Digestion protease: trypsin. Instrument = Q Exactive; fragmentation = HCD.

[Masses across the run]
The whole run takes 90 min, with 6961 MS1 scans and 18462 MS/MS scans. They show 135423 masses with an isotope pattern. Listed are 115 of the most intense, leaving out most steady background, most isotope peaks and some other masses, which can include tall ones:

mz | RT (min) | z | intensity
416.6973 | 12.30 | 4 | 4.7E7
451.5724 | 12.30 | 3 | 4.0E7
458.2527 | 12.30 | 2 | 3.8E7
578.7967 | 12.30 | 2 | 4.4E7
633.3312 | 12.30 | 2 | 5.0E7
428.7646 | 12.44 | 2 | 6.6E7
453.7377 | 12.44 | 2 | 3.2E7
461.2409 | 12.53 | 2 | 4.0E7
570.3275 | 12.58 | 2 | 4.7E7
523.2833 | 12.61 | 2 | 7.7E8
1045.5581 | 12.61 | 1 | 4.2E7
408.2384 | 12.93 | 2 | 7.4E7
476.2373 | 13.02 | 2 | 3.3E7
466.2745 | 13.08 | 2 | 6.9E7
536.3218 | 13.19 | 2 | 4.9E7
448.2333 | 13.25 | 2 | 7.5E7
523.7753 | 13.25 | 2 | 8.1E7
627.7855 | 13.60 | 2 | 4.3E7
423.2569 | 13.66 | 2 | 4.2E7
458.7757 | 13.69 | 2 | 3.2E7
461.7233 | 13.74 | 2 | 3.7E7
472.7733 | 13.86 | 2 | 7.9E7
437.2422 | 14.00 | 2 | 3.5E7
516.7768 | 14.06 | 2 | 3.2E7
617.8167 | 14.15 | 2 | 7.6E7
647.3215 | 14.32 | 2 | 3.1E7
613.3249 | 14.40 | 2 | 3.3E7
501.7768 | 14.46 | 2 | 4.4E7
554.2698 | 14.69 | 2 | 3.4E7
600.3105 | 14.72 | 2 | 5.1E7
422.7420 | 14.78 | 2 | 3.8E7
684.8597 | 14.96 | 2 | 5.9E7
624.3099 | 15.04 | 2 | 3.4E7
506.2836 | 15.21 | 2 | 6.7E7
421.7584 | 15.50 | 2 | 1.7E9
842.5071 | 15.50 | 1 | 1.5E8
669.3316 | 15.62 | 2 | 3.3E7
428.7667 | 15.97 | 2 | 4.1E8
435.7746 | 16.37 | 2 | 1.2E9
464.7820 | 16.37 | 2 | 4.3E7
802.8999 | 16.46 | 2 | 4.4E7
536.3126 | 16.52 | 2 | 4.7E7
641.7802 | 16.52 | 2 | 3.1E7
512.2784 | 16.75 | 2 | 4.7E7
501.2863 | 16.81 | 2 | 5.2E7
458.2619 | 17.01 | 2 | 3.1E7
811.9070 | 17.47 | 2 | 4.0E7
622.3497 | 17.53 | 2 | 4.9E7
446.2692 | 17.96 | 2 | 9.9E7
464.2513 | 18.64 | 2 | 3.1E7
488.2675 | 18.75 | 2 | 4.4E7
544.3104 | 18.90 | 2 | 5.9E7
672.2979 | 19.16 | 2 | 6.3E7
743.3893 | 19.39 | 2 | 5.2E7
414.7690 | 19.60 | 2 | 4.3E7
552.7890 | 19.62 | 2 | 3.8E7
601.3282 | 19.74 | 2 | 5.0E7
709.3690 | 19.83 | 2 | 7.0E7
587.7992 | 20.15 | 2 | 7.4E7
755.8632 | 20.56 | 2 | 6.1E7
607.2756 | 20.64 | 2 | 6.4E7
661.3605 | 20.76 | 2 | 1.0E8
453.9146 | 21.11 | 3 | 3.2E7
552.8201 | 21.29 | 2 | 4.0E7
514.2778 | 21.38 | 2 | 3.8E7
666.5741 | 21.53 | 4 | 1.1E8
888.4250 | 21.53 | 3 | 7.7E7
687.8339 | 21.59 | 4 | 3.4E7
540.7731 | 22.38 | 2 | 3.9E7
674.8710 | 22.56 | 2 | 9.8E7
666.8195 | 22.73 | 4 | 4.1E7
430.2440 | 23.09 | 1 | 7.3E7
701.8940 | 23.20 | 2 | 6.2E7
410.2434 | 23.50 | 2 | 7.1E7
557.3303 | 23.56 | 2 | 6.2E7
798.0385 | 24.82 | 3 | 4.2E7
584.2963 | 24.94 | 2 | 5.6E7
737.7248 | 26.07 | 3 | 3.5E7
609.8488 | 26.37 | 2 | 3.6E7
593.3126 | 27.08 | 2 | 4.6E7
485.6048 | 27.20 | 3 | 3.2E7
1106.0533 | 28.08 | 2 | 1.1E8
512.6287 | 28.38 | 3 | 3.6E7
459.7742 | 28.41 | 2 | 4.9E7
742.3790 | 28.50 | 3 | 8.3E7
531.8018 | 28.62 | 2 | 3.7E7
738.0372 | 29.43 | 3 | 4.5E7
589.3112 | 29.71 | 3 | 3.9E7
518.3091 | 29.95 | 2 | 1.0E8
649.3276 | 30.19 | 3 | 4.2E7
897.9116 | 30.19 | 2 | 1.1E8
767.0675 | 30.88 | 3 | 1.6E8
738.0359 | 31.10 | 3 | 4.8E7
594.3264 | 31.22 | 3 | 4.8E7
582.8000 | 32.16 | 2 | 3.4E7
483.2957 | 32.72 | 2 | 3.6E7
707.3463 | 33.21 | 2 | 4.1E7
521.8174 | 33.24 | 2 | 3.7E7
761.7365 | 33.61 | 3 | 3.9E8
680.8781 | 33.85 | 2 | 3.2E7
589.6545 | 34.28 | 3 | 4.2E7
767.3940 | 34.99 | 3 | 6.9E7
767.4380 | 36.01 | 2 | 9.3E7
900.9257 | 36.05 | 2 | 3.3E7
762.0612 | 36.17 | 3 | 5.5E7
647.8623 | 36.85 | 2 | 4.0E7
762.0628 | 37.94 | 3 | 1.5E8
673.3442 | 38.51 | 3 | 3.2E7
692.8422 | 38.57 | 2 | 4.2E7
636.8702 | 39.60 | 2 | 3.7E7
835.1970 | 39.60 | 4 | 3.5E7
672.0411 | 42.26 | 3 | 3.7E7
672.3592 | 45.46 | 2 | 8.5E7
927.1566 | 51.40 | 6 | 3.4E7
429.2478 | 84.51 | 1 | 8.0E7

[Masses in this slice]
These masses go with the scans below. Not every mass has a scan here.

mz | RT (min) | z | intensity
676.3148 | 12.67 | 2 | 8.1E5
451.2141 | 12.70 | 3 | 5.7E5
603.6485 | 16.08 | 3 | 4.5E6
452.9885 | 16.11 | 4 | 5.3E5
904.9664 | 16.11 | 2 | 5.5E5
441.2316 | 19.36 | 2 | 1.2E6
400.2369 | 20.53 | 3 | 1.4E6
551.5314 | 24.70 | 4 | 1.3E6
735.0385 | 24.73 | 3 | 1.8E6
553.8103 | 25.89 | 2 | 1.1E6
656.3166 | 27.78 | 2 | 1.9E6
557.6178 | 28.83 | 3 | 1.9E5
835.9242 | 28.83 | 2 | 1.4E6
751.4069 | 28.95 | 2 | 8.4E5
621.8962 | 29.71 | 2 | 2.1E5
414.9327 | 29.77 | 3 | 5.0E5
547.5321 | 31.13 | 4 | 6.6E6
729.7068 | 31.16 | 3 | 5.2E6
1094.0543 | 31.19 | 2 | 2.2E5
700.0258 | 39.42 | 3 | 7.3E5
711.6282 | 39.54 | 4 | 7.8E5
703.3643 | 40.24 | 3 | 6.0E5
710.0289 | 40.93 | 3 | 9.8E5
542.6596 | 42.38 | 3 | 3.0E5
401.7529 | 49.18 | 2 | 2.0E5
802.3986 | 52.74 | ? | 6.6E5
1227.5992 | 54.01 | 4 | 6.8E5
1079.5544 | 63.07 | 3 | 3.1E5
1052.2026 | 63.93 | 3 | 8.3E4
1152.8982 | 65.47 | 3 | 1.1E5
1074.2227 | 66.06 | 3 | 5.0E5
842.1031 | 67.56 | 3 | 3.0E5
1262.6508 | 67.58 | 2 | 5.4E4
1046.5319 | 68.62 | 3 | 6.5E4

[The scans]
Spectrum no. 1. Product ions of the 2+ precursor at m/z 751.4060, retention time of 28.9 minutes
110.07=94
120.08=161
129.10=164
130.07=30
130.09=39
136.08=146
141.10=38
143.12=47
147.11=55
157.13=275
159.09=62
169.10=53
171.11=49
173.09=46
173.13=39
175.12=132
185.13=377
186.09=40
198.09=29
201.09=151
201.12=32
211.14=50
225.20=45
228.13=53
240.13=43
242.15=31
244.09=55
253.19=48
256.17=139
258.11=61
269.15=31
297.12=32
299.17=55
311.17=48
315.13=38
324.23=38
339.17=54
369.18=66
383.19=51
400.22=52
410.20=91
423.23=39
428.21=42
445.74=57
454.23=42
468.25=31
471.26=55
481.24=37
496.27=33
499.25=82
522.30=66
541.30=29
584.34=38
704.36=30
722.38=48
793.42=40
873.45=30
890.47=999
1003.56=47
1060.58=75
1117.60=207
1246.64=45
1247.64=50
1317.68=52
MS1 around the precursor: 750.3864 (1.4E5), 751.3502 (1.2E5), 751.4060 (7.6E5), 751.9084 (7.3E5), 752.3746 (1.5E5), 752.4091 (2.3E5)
Explained peaks:
175.12,y1 +R
423.23,y3 +TF
522.30,y4 +V
722.38,y6 +AE
793.42,y7 +A
890.47,y8 +P
445.74,y8++
1003.56,y9 +L
1060.58,y10 +G
1117.60,y11 +G
1246.64,y12 +E
1317.68,y13 +A
185.13,b2 +AL
256.17,b3 +A
499.25,b6 +EGG
873.45,y8-NH3
481.24,b6-H2O
157.13,a2
471.26,a6
141.10,int(PA-CO)
143.12,int(GL-CO)
169.10,int(PA)
171.11,int(GL)
173.09,int(AE-CO)
173.13,int(VT-CO)
201.09,int(AE)
201.12,int(VT)
211.14,int(LP)
228.13,int(GGL)
240.13,int(PAA)
244.09,int(EGG)
258.11,int(AEG)
315.13,int(AEGG)
369.18,int(PAAE)
468.25,int(PAAEV)
120.08,immonium F
1247.64,y12 isotope
Likeliest peptide: ALAEGGLPAAEVTFR
Est. probability: 99%

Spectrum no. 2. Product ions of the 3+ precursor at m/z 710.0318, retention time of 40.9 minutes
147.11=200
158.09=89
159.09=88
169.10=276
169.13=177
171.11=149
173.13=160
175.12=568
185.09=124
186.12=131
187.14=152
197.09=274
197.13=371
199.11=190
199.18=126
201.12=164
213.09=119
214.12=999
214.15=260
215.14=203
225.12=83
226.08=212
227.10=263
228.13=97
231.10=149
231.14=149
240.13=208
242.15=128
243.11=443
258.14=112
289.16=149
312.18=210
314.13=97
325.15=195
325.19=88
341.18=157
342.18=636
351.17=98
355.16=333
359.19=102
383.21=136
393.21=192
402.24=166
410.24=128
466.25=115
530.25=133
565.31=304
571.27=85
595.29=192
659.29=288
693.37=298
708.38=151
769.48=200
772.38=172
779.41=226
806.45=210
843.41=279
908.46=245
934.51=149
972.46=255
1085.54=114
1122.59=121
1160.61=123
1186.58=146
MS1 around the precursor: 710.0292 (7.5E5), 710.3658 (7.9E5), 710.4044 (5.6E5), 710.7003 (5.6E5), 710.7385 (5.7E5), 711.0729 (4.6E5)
Explained peaks: none made
Likeliest peptide: unassigned

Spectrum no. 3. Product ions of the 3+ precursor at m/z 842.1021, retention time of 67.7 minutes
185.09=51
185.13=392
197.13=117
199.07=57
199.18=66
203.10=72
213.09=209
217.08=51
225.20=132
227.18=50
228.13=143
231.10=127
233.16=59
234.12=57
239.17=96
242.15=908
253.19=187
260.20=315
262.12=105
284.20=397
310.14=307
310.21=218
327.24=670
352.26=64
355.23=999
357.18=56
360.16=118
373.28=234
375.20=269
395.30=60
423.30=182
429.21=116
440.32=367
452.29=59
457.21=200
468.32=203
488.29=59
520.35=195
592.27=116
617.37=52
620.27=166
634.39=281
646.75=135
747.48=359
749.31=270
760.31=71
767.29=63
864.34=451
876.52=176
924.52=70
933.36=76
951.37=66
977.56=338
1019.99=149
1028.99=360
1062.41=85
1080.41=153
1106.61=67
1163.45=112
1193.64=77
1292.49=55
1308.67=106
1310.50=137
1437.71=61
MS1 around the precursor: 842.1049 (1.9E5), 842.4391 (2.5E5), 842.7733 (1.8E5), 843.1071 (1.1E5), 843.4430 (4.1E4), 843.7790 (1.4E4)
Explained peaks:
260.20,y2 +LK
373.28,y3 +L
520.35,y4 +F
634.39,y5 +N
747.48,y6 +I
876.52,y7 +E
977.56,y8 +T
1106.61,y9 +E
1193.64,y10 +S
1308.67,y11 +D
1437.71,y12 +E
1028.99,y17++
185.13,b2 +AL
242.15,b3 +G
355.23,b4 +L
468.32,b5 +L
924.52,b9
617.37,y5-NH3
1019.99,y17-H2O++
327.24,a4
440.32,a5
185.09,int(PD-CO)
199.07,int(SE-H2O)
199.18,int(LL-CO)
203.10,int(ET-CO)
213.09,int(PD)
217.08,int(SE)
227.18,int(LL)
228.13,int(IN)
231.10,int(ET)
234.12,int(NF-CO)
262.12,int(NF)
284.20,int(LGL)
310.14,int(PPD)
357.18,int(EIN)
360.16,int(PDF)
375.20,int(INF)
457.21,int(PPDF)
488.29,int(INFL)
620.27,int(PPDFY)
749.31,int(PPDFYE)
767.29,int(PDFYED)
Likeliest peptide: ALGLLPPDFYEDSETEINFLLK
Est. probability: 99%

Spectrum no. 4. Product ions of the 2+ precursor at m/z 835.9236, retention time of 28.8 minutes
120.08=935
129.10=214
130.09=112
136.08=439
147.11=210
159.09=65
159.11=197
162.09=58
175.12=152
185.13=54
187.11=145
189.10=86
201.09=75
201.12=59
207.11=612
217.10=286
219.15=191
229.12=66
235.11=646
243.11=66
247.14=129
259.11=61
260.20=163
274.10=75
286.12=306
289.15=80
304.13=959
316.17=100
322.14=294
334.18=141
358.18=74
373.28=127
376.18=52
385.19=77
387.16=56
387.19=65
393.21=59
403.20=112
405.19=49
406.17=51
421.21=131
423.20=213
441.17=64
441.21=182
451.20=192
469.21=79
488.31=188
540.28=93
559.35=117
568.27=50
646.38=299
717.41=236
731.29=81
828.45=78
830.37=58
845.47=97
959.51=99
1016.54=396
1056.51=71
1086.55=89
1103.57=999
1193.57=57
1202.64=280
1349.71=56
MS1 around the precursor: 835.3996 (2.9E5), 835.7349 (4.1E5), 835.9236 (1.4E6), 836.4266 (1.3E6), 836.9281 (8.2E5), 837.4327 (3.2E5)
Explained peaks:
147.11,y1 +K
260.20,y2 +L
373.28,y3 +L
488.31,y4 +D
559.35,y5 +A
646.38,y6 +S
717.41,y7 +A
845.47,y8 +Q
959.51,y9 +N
1016.54,y10 +G
1103.57,y11 +S
1202.64,y12 +V
1349.71,y13 +F
235.11,b2 +FS
322.14,b3 +S
469.21,b4 +F
568.27,b5 +V
129.10,y1-H2O
130.09,y1-NH3
828.45,y8-NH3
1086.55,y11-NH3
217.10,b2-H2O
304.13,b3-H2O
451.20,b4-H2O
207.11,a2
441.21,a4
540.28,a5
159.11,int(VS-CO)
187.11,int(VS)
201.12,int(DL-CO)
219.15,int(FV-CO)
229.12,int(DL)
243.11,int(NQ)
247.14,int(FV)
259.11,int(SGN)
274.10,int(SAD)
316.17,int(SFV-H2O)
334.18,int(SFV)
387.16,int(SGNQ)
387.19,int(SADL)
421.21,int(SSFV)
120.08,immonium F
Likeliest peptide: FSSFVSGNQASADLLK
Est. probability: 99%

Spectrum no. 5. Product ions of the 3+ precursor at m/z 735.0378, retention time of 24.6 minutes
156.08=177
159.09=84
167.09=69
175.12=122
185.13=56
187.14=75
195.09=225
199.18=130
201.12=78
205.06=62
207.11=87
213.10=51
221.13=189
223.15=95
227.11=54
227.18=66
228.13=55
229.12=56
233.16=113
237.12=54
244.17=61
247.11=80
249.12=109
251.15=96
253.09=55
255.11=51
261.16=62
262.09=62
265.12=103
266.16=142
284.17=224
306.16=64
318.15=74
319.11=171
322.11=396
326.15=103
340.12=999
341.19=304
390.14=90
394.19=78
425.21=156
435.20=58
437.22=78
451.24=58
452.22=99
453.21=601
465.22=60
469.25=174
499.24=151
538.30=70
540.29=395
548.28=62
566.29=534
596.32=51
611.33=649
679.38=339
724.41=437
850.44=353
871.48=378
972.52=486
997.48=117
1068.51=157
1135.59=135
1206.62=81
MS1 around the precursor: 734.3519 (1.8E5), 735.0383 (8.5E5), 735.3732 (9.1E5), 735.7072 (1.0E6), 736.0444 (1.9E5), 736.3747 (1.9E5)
Explained peaks:
284.17,y2 +HK
341.19,y3 +G
469.25,y4 +Q
540.29,y5 +A
611.33,y6 +A
724.41,y7 +L
871.48,y8 +F
972.52,y9 +T
1135.59,y10 +Y
1206.62,y11 +A
340.12,b3 +SDH
453.21,b4 +I
566.29,b5 +L
679.38,b6 +I
850.44,b9 +GGG
997.48,b10 +M(+15.99)
499.24,b10++
1068.51,b11 +A
266.16,y2-H2O
451.24,y4-H2O
452.22,y4-NH3
322.11,b3-H2O
435.20,b4-H2O
548.28,b5-H2O
425.21,a4
538.30,a5
167.09,int(GH-CO)
185.13,int(LA)
195.09,int(GH)
199.18,int(IL-CO)
205.06,int(GM(+15.99))
221.13,int(TF-CO)
223.15,int(HI-CO)
227.18,int(IL)
228.13,int(IGG)
233.16,int(FL-CO)
237.12,int(YT-CO)
247.11,int(YT-H2O)
249.12,int(TF)
251.15,int(HI)
253.09,int(DH)
261.16,int(FL)
262.09,int(GGM(+15.99))
265.12,int(YT)
319.11,int(GGGM(+15.99))
394.19,int(AQGH)
Likeliest peptide: SDHILIGGGM(+15.99)AYTFLAAQGHK
Est. probability: 99%

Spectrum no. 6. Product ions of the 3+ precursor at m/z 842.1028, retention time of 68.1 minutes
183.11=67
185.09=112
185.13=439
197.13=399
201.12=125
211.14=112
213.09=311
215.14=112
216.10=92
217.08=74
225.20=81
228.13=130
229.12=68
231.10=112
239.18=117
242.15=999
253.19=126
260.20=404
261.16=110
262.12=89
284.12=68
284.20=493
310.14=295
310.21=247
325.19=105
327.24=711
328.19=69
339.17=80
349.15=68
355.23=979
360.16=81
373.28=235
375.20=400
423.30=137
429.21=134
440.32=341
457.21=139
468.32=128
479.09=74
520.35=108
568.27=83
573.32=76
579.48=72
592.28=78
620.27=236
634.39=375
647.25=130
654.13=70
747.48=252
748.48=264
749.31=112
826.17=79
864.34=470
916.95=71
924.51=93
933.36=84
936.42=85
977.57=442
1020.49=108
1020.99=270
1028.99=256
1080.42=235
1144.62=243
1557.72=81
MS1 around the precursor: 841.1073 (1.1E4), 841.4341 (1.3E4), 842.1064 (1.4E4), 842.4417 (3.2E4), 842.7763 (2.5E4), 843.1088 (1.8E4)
Same precursor as scan 3 and at about the same time. Shared peaks include scan 3's b5, y2, y3, y4, y5, y6, y8 and y17++.
Explained peaks:
260.20,y2 +LK
373.28,y3 +L
520.35,y4 +F
634.39,y5 +N
747.48,y6 +I
977.57,y8 +TE
1028.99,y17++
185.13,b2 +AL
242.15,b3 +G
355.23,b4 +L
468.32,b5 +L
327.24,a4
440.32,a5
284.20,int(LGL)
310.14,int(PPD)
360.16,int(PDF)
375.20,int(INF)
457.21,int(PPDF)
620.27,int(PPDFY)
749.31,int(PPDFYE)
Likeliest peptide: ALGLLPPDFYEDSETEINFLLK
Est. probability: 99%

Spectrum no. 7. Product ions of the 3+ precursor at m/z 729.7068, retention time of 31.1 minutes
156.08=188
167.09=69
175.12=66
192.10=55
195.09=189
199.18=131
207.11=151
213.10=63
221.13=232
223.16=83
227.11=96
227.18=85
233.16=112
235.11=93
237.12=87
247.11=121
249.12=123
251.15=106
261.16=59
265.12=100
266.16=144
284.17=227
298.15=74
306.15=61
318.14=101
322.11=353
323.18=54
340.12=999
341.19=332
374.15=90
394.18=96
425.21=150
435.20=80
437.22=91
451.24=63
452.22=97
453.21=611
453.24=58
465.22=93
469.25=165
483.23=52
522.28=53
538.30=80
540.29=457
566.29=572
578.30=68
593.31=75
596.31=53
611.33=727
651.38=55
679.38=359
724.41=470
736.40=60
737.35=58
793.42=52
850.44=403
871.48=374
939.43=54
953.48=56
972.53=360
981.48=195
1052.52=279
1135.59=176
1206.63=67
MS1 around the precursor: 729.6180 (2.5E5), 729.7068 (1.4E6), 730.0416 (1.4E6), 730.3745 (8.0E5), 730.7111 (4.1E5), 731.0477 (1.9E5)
Relative to scan 5, this peptide measures about 15.99 Da lighter. The peaks in common include that scan's y4, y5, y6, y7, y8, y9, y10 and y11. Shifted by that mass: that scan's b10 to 981.48, b11 to 1052.52.
Explained peaks:
284.17,y2 +HK
341.19,y3 +G
469.25,y4 +Q
540.29,y5 +A
611.33,y6 +A
724.41,y7 +L
871.48,y8 +F
972.53,y9 +T
1135.59,y10 +Y
1206.63,y11 +A
340.12,b3 +SDH
453.21,b4 +I
566.29,b5 +L
679.38,b6 +I
736.40,b7 +G
793.42,b8 +G
850.44,b9 +G
981.48,b10 +M
1052.52,b11 +A
266.16,y2-H2O
323.18,y3-H2O
451.24,y4-H2O
452.22,y4-NH3
322.11,b3-H2O
435.20,b4-H2O
425.21,a4
538.30,a5
651.38,a6
953.48,a10
167.09,int(GH-CO)
195.09,int(GH)
199.18,int(IL-CO)
207.11,int(AY-CO)
221.13,int(TF-CO)
223.16,int(HI-CO)
227.18,int(IL)
233.16,int(FL-CO)
235.11,int(AY)
237.12,int(YT-CO)
247.11,int(YT-H2O)
249.12,int(TF)
251.15,int(HI)
261.16,int(FL)
265.12,int(YT)
Likeliest peptide: SDHILIGGGMAYTFLAAQGHK
Est. probability: 99%

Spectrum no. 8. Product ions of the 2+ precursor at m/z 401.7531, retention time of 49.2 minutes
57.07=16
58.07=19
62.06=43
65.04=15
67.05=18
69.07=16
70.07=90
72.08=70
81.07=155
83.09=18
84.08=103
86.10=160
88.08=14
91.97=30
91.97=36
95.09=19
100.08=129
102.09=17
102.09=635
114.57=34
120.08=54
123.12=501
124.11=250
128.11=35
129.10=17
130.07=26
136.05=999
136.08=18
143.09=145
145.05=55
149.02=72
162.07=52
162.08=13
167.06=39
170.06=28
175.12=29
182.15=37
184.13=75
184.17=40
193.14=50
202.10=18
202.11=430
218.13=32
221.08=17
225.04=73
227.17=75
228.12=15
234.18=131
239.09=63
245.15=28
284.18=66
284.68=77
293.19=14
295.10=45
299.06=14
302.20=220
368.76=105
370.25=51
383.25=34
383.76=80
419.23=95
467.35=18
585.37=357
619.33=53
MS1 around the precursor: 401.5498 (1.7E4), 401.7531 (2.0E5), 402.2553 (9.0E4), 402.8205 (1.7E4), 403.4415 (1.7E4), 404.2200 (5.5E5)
Explained peaks: none made
Likeliest peptide: none found

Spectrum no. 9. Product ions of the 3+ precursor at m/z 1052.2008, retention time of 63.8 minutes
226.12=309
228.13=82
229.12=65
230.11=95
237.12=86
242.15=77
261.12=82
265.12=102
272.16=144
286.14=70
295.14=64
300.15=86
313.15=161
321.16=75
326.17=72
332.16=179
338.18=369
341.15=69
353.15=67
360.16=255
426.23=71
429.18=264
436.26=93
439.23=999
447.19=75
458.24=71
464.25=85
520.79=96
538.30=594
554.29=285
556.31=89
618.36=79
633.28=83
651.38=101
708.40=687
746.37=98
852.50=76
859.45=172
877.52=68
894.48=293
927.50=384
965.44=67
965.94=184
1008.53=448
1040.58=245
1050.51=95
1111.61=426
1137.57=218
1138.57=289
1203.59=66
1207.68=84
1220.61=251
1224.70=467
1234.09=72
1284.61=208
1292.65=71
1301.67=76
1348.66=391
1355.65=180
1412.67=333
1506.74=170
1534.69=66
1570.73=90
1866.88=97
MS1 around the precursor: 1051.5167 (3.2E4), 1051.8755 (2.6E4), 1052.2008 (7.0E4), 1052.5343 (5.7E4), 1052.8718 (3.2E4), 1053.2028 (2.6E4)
Explained peaks:
338.18,y2 +YR
439.23,y3 +T
538.30,y4 +V
651.38,y5 +L
708.40,y6 +G
894.48,y7 +W
1008.53,y8 +N
1137.57,y9 +E
1284.61,y10 +M(+15.99)
1355.65,y11 +A
1412.67,y12 +G
1570.73,y14 +SA
965.44,y17++ +PDF
261.12,b2 +YP
927.50,b8
1040.58,b9 +L
1111.61,b10 +A
1224.70,b11 +L
321.16,y2-NH3
1220.61,y10-CH4SO
1506.74,y14-CH4SO
1207.68,b11-NH3
226.12,int(PQ)
237.12,int(TY-CO)
242.15,int(LQ)
265.12,int(TY)
295.14,int(PQS-H2O)
313.15,int(PQS)
326.17,int(LPD)
360.16,int(PDF)
426.23,int(LPQS)
436.26,int(PLPQ)
447.19,int(PDFS)
554.29,int(PQSLQ)
965.94,y17++ isotope
1138.57,y9 isotope
Likeliest peptide: YPLPQSLQLALPDFSAGAM(+15.99)ENWGLVTYR at M+1
Est. probability: 99%

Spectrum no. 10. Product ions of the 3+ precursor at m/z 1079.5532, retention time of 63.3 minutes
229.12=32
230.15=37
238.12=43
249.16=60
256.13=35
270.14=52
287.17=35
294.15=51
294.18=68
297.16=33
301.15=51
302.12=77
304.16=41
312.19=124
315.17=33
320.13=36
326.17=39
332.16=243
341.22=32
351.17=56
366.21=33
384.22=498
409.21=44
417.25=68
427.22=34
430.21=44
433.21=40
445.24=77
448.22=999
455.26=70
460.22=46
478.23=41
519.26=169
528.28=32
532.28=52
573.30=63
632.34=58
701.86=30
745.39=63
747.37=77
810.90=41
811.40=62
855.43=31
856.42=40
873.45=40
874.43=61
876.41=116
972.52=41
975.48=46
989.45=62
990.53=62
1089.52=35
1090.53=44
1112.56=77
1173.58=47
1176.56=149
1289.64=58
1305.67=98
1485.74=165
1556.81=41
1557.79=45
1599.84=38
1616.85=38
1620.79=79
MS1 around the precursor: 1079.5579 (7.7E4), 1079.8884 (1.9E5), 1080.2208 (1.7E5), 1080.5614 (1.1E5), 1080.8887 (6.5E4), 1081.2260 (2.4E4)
Explained peaks:
294.15,y2 +M(+15.99)K
351.17,y3 +G
448.22,y4 +P
519.26,y5 +A
632.34,y6 +L
747.37,y7 +D
876.41,y8 +E
975.48,y9 +V
1089.52,y10 +N
1176.56,y11 +S
1289.64,y12 +I
1620.79,y15 +PAY
810.90,y15++
478.23,b5
1305.67,b13
1616.85,b16 +PLT
230.15,y2-CH4SO
287.17,y3-CH4SO
384.22,y4-CH4SO
430.21,y4-H2O
455.26,y5-CH4SO
1112.56,y11-CH4SO
460.22,b5-H2O
573.30,b6-H2O
873.45,b9-H2O
874.43,b9-NH3
972.52,b10-H2O
229.12,int(ID)
270.14,int(TPA)
294.18,int(PLT-H2O)
297.16,int(LNS-H2O)
301.15,int(NSV)
302.12,int(PGM(+15.99))
312.19,int(PLT)
315.17,int(LNS)
326.17,int(IDP)
332.16,int(PAY)
341.22,int(LLN)
427.22,int(DPLT)
433.21,int(TPAY)
445.24,int(PAYI)
532.28,int(PAYIS)
811.40,y15++ isotope
1090.53,y10 isotope
Likeliest peptide: GYGSLLNSVVSIDPLTPAYISNVEDLAPGM(+15.99)K
Est. probability: 99%

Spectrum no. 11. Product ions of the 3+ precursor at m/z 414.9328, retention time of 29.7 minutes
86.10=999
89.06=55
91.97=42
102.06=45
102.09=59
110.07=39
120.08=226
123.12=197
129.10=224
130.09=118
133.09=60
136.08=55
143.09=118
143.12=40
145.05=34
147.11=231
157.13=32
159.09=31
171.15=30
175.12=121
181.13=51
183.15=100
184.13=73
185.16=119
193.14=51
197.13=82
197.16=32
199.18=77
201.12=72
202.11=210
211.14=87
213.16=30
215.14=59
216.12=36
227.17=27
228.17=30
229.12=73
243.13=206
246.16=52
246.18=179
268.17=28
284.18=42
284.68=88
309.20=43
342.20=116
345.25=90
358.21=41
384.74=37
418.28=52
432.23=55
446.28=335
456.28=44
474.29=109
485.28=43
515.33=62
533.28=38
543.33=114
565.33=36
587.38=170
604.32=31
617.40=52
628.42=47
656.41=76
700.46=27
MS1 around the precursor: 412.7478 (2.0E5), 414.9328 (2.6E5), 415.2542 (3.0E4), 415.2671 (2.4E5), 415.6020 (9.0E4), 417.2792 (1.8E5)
Explained peaks:
147.11,y1 +K
246.18,y2 +V
345.25,y3 +V
474.29,y4 +E
587.38,y5 +I
700.46,y6 +I
446.28,b4
543.33,b5 +P
656.41,b6 +I
129.10,y1-H2O
130.09,y1-NH3
228.17,y2-H2O
456.28,y4-H2O
418.28,a4
515.33,a5
628.42,a6
183.15,int(LP-CO)
199.18,int(II-CO)
201.12,int(EV-CO)
211.14,int(LP)
215.14,int(IE-CO)
227.17,int(II)
229.12,int(EV)
243.13,int(IE)
268.17,int(GLP)
342.20,int(IEV)
86.10,immonium L/I
102.06,immonium E
120.08,immonium F
Likeliest peptide: KFGLPIIEVVK
Est. probability: 99%

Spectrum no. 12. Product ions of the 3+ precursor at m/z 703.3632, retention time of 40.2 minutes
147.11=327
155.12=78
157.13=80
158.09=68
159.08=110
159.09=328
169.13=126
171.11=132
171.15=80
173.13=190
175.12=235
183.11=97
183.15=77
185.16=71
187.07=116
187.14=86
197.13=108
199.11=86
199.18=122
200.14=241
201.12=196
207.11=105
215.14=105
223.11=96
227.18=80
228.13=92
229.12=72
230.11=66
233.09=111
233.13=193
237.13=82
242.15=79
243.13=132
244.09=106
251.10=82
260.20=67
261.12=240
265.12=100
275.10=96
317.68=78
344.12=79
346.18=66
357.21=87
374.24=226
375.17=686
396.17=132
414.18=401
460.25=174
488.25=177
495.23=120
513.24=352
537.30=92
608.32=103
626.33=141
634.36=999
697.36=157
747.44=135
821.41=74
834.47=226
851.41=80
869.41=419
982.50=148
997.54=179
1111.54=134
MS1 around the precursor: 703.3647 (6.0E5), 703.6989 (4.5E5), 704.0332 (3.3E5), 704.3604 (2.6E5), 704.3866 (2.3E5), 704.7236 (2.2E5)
Explained peaks:
147.11,y1 +K
260.20,y2 +I
374.24,y3 +N
537.30,y4 +Y
634.36,y5 +P
317.68,y5++
747.44,y6 +L
834.47,y7 +S
997.54,y8 +Y
414.18,b3 +EFH
513.24,b4 +V
626.33,b5 +L
697.36,b6 +A
869.41,b8 +GD
982.50,b9 +I
1111.54,b10 +E
357.21,y3-NH3
396.17,b3-H2O
495.23,b4-H2O
608.32,b5-H2O
851.41,b8-H2O
173.13,int(SL-CO)
183.11,int(SL-H2O)
200.14,int(NI-CO)
201.12,int(SL)
215.14,int(IE-CO)
223.11,int(YS-CO)
228.13,int(NI)
229.12,int(DI)
233.09,int(YS-H2O)
233.13,int(PY-CO)
237.13,int(HV)
242.15,int(LAG)
243.13,int(IE)
244.09,int(AGD)
251.10,int(YS)
261.12,int(PY)
375.17,int(PYN)
488.25,int(LPYN)
Likeliest peptide: EFHVLAGDIEYSLPYNIK
Est. probability: 99%

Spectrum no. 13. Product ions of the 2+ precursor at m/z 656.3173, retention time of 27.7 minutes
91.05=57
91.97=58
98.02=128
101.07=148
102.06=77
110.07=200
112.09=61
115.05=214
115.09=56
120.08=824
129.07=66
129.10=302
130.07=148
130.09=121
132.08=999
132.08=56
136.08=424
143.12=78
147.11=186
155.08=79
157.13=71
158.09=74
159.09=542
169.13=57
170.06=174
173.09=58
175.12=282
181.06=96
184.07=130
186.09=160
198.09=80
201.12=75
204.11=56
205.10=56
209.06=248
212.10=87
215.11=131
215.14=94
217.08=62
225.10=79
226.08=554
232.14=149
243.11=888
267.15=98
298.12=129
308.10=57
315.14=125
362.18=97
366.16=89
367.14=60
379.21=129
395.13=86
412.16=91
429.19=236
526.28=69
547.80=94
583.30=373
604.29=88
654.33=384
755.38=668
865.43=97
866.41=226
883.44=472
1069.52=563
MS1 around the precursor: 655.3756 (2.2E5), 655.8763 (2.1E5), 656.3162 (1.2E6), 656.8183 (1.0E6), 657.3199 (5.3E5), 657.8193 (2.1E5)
Explained peaks:
175.12,y1 +R
232.14,y2 +G
379.21,y3 +F
526.28,y4 +F
583.30,y5 +G
654.33,y6 +A
755.38,y7 +T
883.44,y8 +Q
1069.52,y9 +W
243.11,b2 +NQ
429.19,b3 +W
158.09,y1-NH3
362.18,y3-NH3
865.43,y8-H2O
866.41,y8-NH3
225.10,b2-H2O
226.08,b2-NH3
412.16,b3-NH3
215.11,a2
129.07,int(AG)
155.08,int(TA-H2O)
173.09,int(TA)
205.10,int(GF)
315.14,int(QW)
101.07,immonium Q
112.09,immonium R-NH3
120.08,immonium F
159.09,immonium W
Likeliest peptide: NQWQTAGFFGR
Est. probability: 99%

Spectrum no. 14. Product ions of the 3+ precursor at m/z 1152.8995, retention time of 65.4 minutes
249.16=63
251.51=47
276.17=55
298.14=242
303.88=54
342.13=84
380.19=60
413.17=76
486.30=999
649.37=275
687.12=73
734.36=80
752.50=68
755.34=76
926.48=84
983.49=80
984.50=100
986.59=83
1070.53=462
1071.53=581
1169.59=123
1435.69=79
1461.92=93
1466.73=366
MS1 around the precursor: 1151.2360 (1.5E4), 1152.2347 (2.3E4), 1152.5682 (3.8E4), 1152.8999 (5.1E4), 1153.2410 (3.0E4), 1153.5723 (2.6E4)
Explained peaks:
276.17,y2 +TR
486.30,y4 +PL
649.37,y5 +Y
926.48,y7 +NY
983.49,y8 +G
1070.53,y9 +S
1169.59,y10 +V
1466.73,y13 +PEA
249.16,a2
298.14,int(PEA)
342.13,int(DPE)
413.17,int(DPEA)
984.50,y8 isotope
1071.53,y9 isotope
Likeliest peptide: IYSSIDNLFTITSFDGVDPEAVSGNYYPLTR at M+2
Est. probability: 85%

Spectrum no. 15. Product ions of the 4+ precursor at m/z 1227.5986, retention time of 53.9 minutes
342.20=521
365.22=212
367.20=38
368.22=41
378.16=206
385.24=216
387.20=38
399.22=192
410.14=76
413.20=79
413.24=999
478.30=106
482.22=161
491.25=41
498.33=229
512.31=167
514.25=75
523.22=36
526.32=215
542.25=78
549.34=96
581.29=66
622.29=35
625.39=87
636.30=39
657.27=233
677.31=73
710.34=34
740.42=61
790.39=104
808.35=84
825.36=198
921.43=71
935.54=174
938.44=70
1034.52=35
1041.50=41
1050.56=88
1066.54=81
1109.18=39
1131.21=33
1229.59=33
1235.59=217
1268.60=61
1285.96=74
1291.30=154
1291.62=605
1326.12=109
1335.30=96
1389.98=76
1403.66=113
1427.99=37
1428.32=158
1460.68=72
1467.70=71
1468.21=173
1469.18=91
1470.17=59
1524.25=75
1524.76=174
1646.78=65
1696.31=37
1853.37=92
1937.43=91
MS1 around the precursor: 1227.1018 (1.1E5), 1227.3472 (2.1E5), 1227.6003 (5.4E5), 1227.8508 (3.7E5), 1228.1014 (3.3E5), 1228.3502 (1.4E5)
Explained peaks: none made
Likeliest peptide: unknown

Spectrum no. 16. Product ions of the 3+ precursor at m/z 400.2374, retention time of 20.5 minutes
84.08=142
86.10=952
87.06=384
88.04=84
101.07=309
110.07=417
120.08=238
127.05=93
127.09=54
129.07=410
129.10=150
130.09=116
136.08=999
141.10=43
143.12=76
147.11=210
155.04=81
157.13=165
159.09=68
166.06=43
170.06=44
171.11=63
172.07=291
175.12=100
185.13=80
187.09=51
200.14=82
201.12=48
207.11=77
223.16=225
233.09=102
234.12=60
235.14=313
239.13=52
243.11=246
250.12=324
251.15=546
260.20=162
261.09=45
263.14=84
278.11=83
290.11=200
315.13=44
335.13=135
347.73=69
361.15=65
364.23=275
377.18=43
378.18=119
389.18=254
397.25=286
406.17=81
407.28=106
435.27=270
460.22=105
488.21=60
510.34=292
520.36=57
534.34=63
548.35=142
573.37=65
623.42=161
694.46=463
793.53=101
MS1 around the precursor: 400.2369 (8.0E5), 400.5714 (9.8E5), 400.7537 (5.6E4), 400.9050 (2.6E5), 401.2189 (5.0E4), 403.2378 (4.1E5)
Explained peaks:
147.11,y1 +K
260.20,y2 +I
397.25,y3 +H
510.34,y4 +L
623.42,y5 +I
694.46,y6 +A
347.73,y6++
793.53,y7 +V
129.07,b2 +AG
243.11,b3 +N
406.17,b4 +Y
129.10,y1-H2O
130.09,y1-NH3
488.21,b5-NH3
101.07,a2
378.18,a4
143.12,int(VA-CO)
157.13,int(AI-CO)
171.11,int(VA)
172.07,int(GN)
185.13,int(AI)
223.16,int(LH-CO)
235.14,int(YV-CO)
250.12,int(NY-CO)
251.15,int(LH)
263.14,int(YV)
278.11,int(NY)
335.13,int(GNY)
364.23,int(ILH)
377.18,int(NYV)
435.27,int(AILH)
84.08,immonium K-NH3
86.10,immonium L/I
87.06,immonium N
110.07,immonium H
136.08,immonium Y
Likeliest peptide: AGNYVAILHIK
Est. probability: 99%

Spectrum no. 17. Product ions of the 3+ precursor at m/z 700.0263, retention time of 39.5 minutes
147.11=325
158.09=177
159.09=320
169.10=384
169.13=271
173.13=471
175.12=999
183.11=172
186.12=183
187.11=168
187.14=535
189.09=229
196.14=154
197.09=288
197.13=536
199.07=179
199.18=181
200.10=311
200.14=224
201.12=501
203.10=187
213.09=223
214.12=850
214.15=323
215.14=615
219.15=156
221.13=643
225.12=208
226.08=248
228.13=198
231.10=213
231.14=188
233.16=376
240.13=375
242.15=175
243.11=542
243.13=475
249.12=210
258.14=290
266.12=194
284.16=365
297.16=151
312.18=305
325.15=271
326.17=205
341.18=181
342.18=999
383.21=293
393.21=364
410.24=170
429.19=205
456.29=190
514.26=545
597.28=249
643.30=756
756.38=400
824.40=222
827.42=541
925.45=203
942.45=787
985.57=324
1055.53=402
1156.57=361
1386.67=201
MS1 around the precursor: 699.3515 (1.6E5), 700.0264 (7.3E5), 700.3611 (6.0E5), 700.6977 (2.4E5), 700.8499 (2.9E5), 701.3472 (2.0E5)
Explained peaks:
175.12,y1 +R
312.18,y2 +H
383.21,y3 +A
514.26,y4 +M
643.30,y5 +E
756.38,y6 +I
827.42,y7 +A
942.45,y8 +D
1055.53,y9 +L
1156.57,y10 +T
1386.67,y12 +TE
214.12,b2 +VN
342.18,b3 +Q
158.09,y1-NH3
197.09,b2-NH3
325.15,b3-NH3
186.12,a2
240.13,int(IGS-H2O)
258.14,int(IGS)
Likeliest peptide: VNQIGSLTETLDAIEMAHR
Est. probability: 99%

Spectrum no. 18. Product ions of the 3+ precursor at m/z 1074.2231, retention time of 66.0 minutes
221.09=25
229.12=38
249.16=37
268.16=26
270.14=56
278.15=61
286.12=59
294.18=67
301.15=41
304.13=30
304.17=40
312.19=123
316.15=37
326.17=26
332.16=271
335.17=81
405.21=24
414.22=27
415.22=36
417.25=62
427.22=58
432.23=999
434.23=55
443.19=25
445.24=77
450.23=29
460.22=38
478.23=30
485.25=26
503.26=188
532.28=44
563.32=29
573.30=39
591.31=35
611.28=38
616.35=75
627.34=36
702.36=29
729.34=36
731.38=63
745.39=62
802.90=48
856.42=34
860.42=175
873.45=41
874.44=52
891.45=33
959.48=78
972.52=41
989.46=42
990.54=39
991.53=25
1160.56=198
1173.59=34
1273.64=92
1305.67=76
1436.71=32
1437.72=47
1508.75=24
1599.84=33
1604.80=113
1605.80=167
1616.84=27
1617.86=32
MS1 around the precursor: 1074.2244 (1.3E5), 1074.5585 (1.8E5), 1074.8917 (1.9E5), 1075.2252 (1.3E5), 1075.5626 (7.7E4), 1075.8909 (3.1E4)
Compared with scan 10, the neutral mass is about 15.99 Da lighter. Shared peaks include that scan's b5, b13 and b16. Shifted by that mass: that scan's y2 to 278.15, y3 to 335.17, y4 to 432.23, y5 to 503.26, y6 to 616.35.
Explained peaks:
278.15,y2 +MK
335.17,y3 +G
432.23,y4 +P
503.26,y5 +A
616.35,y6 +L
731.38,y7 +D
860.42,y8 +E
959.48,y9 +V
1160.56,y11 +SN
1273.64,y12 +I
1436.71,y13 +Y
1604.80,y15 +PA
802.90,y15++
221.09,b2 +GY
478.23,b5 +GSL
591.31,b6 +L
891.45,b9 +NSV
1305.67,b13
1616.84,b16 +PLT
414.22,y4-H2O
460.22,b5-H2O
573.30,b6-H2O
873.45,b9-H2O
874.44,b9-NH3
972.52,b10-H2O
450.23,a5
563.32,a6
229.12,int(ID)
270.14,int(TPA)
286.12,int(PGM)
294.18,int(PLT-H2O)
301.15,int(NSV)
312.19,int(PLT)
316.15,int(SID)
326.17,int(IDP)
332.16,int(PAY)
415.22,int(VSID)
427.22,int(DPLT)
445.24,int(PAYI)
532.28,int(PAYIS)
1437.72,y13 isotope
1605.80,y15 isotope
1617.86,b16 isotope
Likeliest peptide: GYGSLLNSVVSIDPLTPAYISNVEDLAPGMK
Est. probability: 99%

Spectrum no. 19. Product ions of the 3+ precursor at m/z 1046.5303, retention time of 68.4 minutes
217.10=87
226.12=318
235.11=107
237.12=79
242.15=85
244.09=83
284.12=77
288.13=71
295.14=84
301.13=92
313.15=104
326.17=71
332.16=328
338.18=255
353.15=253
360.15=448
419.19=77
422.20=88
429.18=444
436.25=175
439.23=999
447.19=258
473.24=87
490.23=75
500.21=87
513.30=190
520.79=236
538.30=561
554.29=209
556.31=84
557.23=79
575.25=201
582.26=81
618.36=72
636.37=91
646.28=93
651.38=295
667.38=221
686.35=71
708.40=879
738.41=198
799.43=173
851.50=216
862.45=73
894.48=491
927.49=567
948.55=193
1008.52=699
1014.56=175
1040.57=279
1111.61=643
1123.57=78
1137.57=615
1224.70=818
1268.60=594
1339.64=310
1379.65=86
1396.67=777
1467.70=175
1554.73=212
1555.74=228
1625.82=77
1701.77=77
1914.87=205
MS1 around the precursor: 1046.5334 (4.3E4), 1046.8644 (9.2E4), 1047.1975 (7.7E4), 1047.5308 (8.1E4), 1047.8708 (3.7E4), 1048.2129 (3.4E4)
Explained peaks:
338.18,y2 +YR
439.23,y3 +T
538.30,y4 +V
651.38,y5 +L
708.40,y6 +G
894.48,y7 +W
1008.52,y8 +N
1137.57,y9 +E
1268.60,y10 +M
1339.64,y11 +A
1396.67,y12 +G
1467.70,y13 +A
1554.73,y14 +S
686.35,b6
799.43,b7 +L
927.49,b8 +Q
1040.57,b9 +L
1111.61,b10 +A
1224.70,b11 +L
422.20,y3-NH3
217.10,int(FS-H2O)
226.12,int(PQ)
235.11,int(FS)
242.15,int(LQ)
244.09,int(EN)
295.14,int(PQS-H2O)
301.13,int(NW)
313.15,int(PQS)
326.17,int(LPD)
360.15,int(PDF)
436.25,int(PLPQ)
447.19,int(PDFS)
473.24,int(LPDF)
554.29,int(PQSLQ)
575.25,int(PDFSAG)
636.37,int(PLPQSL)
667.38,int(PQSLQL)
1555.74,y14 isotope
Likeliest peptide: YPLPQSLQLALPDFSAGAMENWGLVTYR
Est. probability: 99%

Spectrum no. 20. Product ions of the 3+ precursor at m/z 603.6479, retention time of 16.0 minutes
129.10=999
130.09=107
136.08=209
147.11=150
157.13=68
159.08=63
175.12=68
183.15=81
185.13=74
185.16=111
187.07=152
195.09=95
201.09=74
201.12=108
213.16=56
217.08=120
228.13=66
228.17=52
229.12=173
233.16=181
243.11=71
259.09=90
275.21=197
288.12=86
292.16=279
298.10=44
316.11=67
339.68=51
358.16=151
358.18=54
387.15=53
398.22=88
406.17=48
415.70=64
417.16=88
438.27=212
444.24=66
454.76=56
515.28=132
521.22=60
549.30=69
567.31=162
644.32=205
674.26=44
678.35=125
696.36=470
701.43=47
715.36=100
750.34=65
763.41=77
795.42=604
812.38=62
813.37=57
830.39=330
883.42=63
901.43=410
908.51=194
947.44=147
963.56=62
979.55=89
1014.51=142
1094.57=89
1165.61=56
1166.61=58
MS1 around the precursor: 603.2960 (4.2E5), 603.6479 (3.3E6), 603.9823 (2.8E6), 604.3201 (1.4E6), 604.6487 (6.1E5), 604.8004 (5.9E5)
Explained peaks:
147.11,y1 +K
275.21,y2 +K
438.27,y3 +Y
567.31,y4 +E
696.36,y5 +E
795.42,y6 +V
398.22,y6++
908.51,y7 +L
454.76,y7++
979.55,y8 +A
1094.57,y9 +D
1165.61,y10 +A
228.17,b2 +KV
444.24,b4 +TD
515.28,b5 +A
644.32,b6 +E
715.36,b7 +A
358.18,b7++
830.39,b8 +D
415.70,b8++
901.43,b9 +A
1014.51,b10 +L
129.10,y1-H2O
130.09,y1-NH3
549.30,y4-H2O
678.35,y5-H2O
339.68,y5-H2O++
812.38,b8-H2O
813.37,b8-NH3
883.42,b9-H2O
157.13,int(AL-CO)
159.08,int(DA-CO)
185.13,int(AL)
185.16,int(LV-CO)
187.07,int(DA)
201.09,int(AE)
201.12,int(VT)
213.16,int(LV)
217.08,int(TD)
229.12,int(VE)
259.09,int(EE)
288.12,int(TDA)
292.16,int(YK)
298.10,int(DAE-H2O)
316.11,int(DAE)
358.16,int(VEE)
387.15,int(DAEA)
417.16,int(TDAE)
521.22,int(VEEY)
136.08,immonium Y
1166.61,y10 isotope
Likeliest peptide: KVTDAEADALVEEYKK
Est. probability: 99%

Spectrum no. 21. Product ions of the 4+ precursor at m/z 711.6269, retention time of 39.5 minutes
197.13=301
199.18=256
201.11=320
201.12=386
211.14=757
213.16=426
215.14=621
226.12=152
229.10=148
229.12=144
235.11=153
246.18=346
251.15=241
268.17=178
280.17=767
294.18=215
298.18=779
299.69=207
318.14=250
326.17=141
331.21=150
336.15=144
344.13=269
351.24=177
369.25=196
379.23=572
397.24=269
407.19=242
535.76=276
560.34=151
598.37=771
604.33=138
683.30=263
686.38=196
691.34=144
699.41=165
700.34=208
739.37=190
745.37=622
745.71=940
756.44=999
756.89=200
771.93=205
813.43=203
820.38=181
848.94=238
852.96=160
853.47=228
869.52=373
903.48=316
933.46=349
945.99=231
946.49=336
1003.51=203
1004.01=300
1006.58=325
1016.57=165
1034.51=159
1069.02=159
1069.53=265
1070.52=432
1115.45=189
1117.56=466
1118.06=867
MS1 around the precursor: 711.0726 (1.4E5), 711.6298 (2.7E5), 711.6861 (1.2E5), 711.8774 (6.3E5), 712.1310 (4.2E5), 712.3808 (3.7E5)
Explained peaks:
331.21,y3 +VGR
598.37,y6 +PAV
299.69,y6++
699.41,y7 +T
756.44,y8 +G
869.52,y9 +I
1006.58,y10 +H
560.34,y11++ +L
686.38,y13++ +HD
852.96,y16++ +YGL
945.99,y18++ +GE
1003.51,y19++ +D
1069.02,y20++ +M
1117.56,y21++ +P
745.37,y21+++
213.16,b2 +VL
268.17,int(PAV)
280.17,int(PLS-H2O)
298.18,int(PLS)
344.13,int(PMD)
397.24,int(PLSV)
745.71,y21+++ isotope
853.47,y16++ isotope
946.49,y18++ isotope
1004.01,y19++ isotope
1118.06,y21++ isotope
Likeliest peptide: VLPLSVPMDGEYGLHDLHIGTPAVVGR at M+1
Est. probability: 98%

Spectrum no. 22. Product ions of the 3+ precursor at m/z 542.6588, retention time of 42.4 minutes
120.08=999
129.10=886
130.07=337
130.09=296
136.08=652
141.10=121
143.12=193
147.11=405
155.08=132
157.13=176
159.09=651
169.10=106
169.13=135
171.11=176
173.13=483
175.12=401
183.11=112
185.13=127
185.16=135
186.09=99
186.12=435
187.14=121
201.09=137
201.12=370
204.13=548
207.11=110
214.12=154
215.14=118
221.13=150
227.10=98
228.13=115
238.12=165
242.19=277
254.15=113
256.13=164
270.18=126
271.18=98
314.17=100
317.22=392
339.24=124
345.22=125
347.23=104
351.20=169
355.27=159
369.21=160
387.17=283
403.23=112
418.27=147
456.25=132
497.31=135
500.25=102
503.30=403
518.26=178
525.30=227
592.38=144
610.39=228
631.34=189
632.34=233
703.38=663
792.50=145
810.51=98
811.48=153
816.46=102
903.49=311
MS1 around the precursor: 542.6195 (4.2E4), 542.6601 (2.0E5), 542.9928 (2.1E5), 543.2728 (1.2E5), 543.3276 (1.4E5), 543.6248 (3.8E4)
Explained peaks:
147.11,y1 +K
204.13,y2 +G
317.22,y3 +L
503.30,y4 +W
632.34,y5 +E
703.38,y6 +A
816.46,y7 +I
903.49,y8 +S
242.19,b2 +LK
355.27,b3 +I
610.39,b6 +PGT
810.51,b8 +LS
129.10,y1-H2O
130.09,y1-NH3
186.12,y2-H2O
169.13,b3-H2O++
592.38,b6-H2O
792.50,b8-H2O
238.12,int(PGT-H2O)
256.13,int(PGT)
314.17,int(IAE)
339.24,int(KIP)
369.21,int(IPGT)
387.17,int(AEW)
456.25,int(PGTLS)
500.25,int(IAEW)
159.09,immonium W
Likeliest peptide: LKIPGTLSIAEWLGK
Est. probability: 99%

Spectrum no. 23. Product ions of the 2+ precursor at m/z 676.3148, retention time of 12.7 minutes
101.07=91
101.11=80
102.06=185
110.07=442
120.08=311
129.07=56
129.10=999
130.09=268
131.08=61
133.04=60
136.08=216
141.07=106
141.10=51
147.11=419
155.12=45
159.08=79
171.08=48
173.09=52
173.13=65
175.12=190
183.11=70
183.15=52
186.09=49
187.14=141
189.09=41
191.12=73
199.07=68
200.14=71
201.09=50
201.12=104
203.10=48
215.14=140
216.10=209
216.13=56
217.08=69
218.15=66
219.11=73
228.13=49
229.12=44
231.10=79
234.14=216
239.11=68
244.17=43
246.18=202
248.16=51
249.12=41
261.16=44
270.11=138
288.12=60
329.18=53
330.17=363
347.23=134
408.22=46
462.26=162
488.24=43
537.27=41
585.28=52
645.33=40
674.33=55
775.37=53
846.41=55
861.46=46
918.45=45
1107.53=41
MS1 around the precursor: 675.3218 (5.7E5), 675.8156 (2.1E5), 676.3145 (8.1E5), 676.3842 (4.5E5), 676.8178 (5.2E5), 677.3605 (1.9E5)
Explained peaks:
147.11,y1 +K
408.22,y3 +NF
537.27,y4 +E
674.33,y5 +H
775.37,y6 +T
846.41,y7 +A
159.08,b2 +AS
288.12,b3 +E
129.10,y1-H2O
130.09,y1-NH3
141.07,b2-H2O
270.11,b3-H2O
131.08,a2
101.11,immonium K
102.06,immonium E
110.07,immonium H
120.08,immonium F
Likeliest peptide: ASEFAATHENFK
Est. probability: 90%

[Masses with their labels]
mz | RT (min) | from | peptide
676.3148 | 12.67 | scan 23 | ASEFAATHENFK
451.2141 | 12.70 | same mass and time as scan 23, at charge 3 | ASEFAATHENFK
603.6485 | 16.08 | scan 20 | KVTDAEADALVEEYKK
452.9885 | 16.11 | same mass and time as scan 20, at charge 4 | KVTDAEADALVEEYKK
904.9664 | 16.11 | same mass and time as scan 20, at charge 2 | KVTDAEADALVEEYKK
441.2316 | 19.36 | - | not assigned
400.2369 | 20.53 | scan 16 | AGNYVAILHIK
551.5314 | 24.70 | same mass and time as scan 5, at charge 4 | SDHILIGGGM(+15.99)AYTFLAAQGHK
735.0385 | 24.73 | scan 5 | SDHILIGGGM(+15.99)AYTFLAAQGHK
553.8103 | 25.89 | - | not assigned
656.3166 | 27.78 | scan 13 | NQWQTAGFFGR
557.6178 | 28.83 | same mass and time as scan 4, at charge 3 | FSSFVSGNQASADLLK
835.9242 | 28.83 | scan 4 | FSSFVSGNQASADLLK
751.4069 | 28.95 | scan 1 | ALAEGGLPAAEVTFR
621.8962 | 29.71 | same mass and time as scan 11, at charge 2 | KFGLPIIEVVK
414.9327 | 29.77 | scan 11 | KFGLPIIEVVK
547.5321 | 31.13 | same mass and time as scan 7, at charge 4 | SDHILIGGGMAYTFLAAQGHK
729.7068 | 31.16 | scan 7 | SDHILIGGGMAYTFLAAQGHK
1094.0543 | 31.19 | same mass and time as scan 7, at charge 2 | SDHILIGGGMAYTFLAAQGHK
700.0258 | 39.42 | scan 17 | VNQIGSLTETLDAIEMAHR
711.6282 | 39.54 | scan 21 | VLPLSVPMDGEYGLHDLHIGTPAVVGR at M+1
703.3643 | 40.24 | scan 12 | EFHVLAGDIEYSLPYNIK
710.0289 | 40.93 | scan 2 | not assigned
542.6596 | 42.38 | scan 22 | LKIPGTLSIAEWLGK
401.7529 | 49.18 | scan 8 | not assigned
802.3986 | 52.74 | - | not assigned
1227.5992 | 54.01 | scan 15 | not assigned
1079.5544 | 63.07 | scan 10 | GYGSLLNSVVSIDPLTPAYISNVEDLAPGM(+15.99)K
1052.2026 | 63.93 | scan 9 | YPLPQSLQLALPDFSAGAM(+15.99)ENWGLVTYR at M+1
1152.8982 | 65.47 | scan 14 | IYSSIDNLFTITSFDGVDPEAVSGNYYPLTR at M+2
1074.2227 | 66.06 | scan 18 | GYGSLLNSVVSIDPLTPAYISNVEDLAPGMK
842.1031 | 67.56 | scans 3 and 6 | ALGLLPPDFYEDSETEINFLLK
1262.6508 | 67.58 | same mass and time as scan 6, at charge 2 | ALGLLPPDFYEDSETEINFLLK
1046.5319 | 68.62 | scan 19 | YPLPQSLQLALPDFSAGAMENWGLVTYR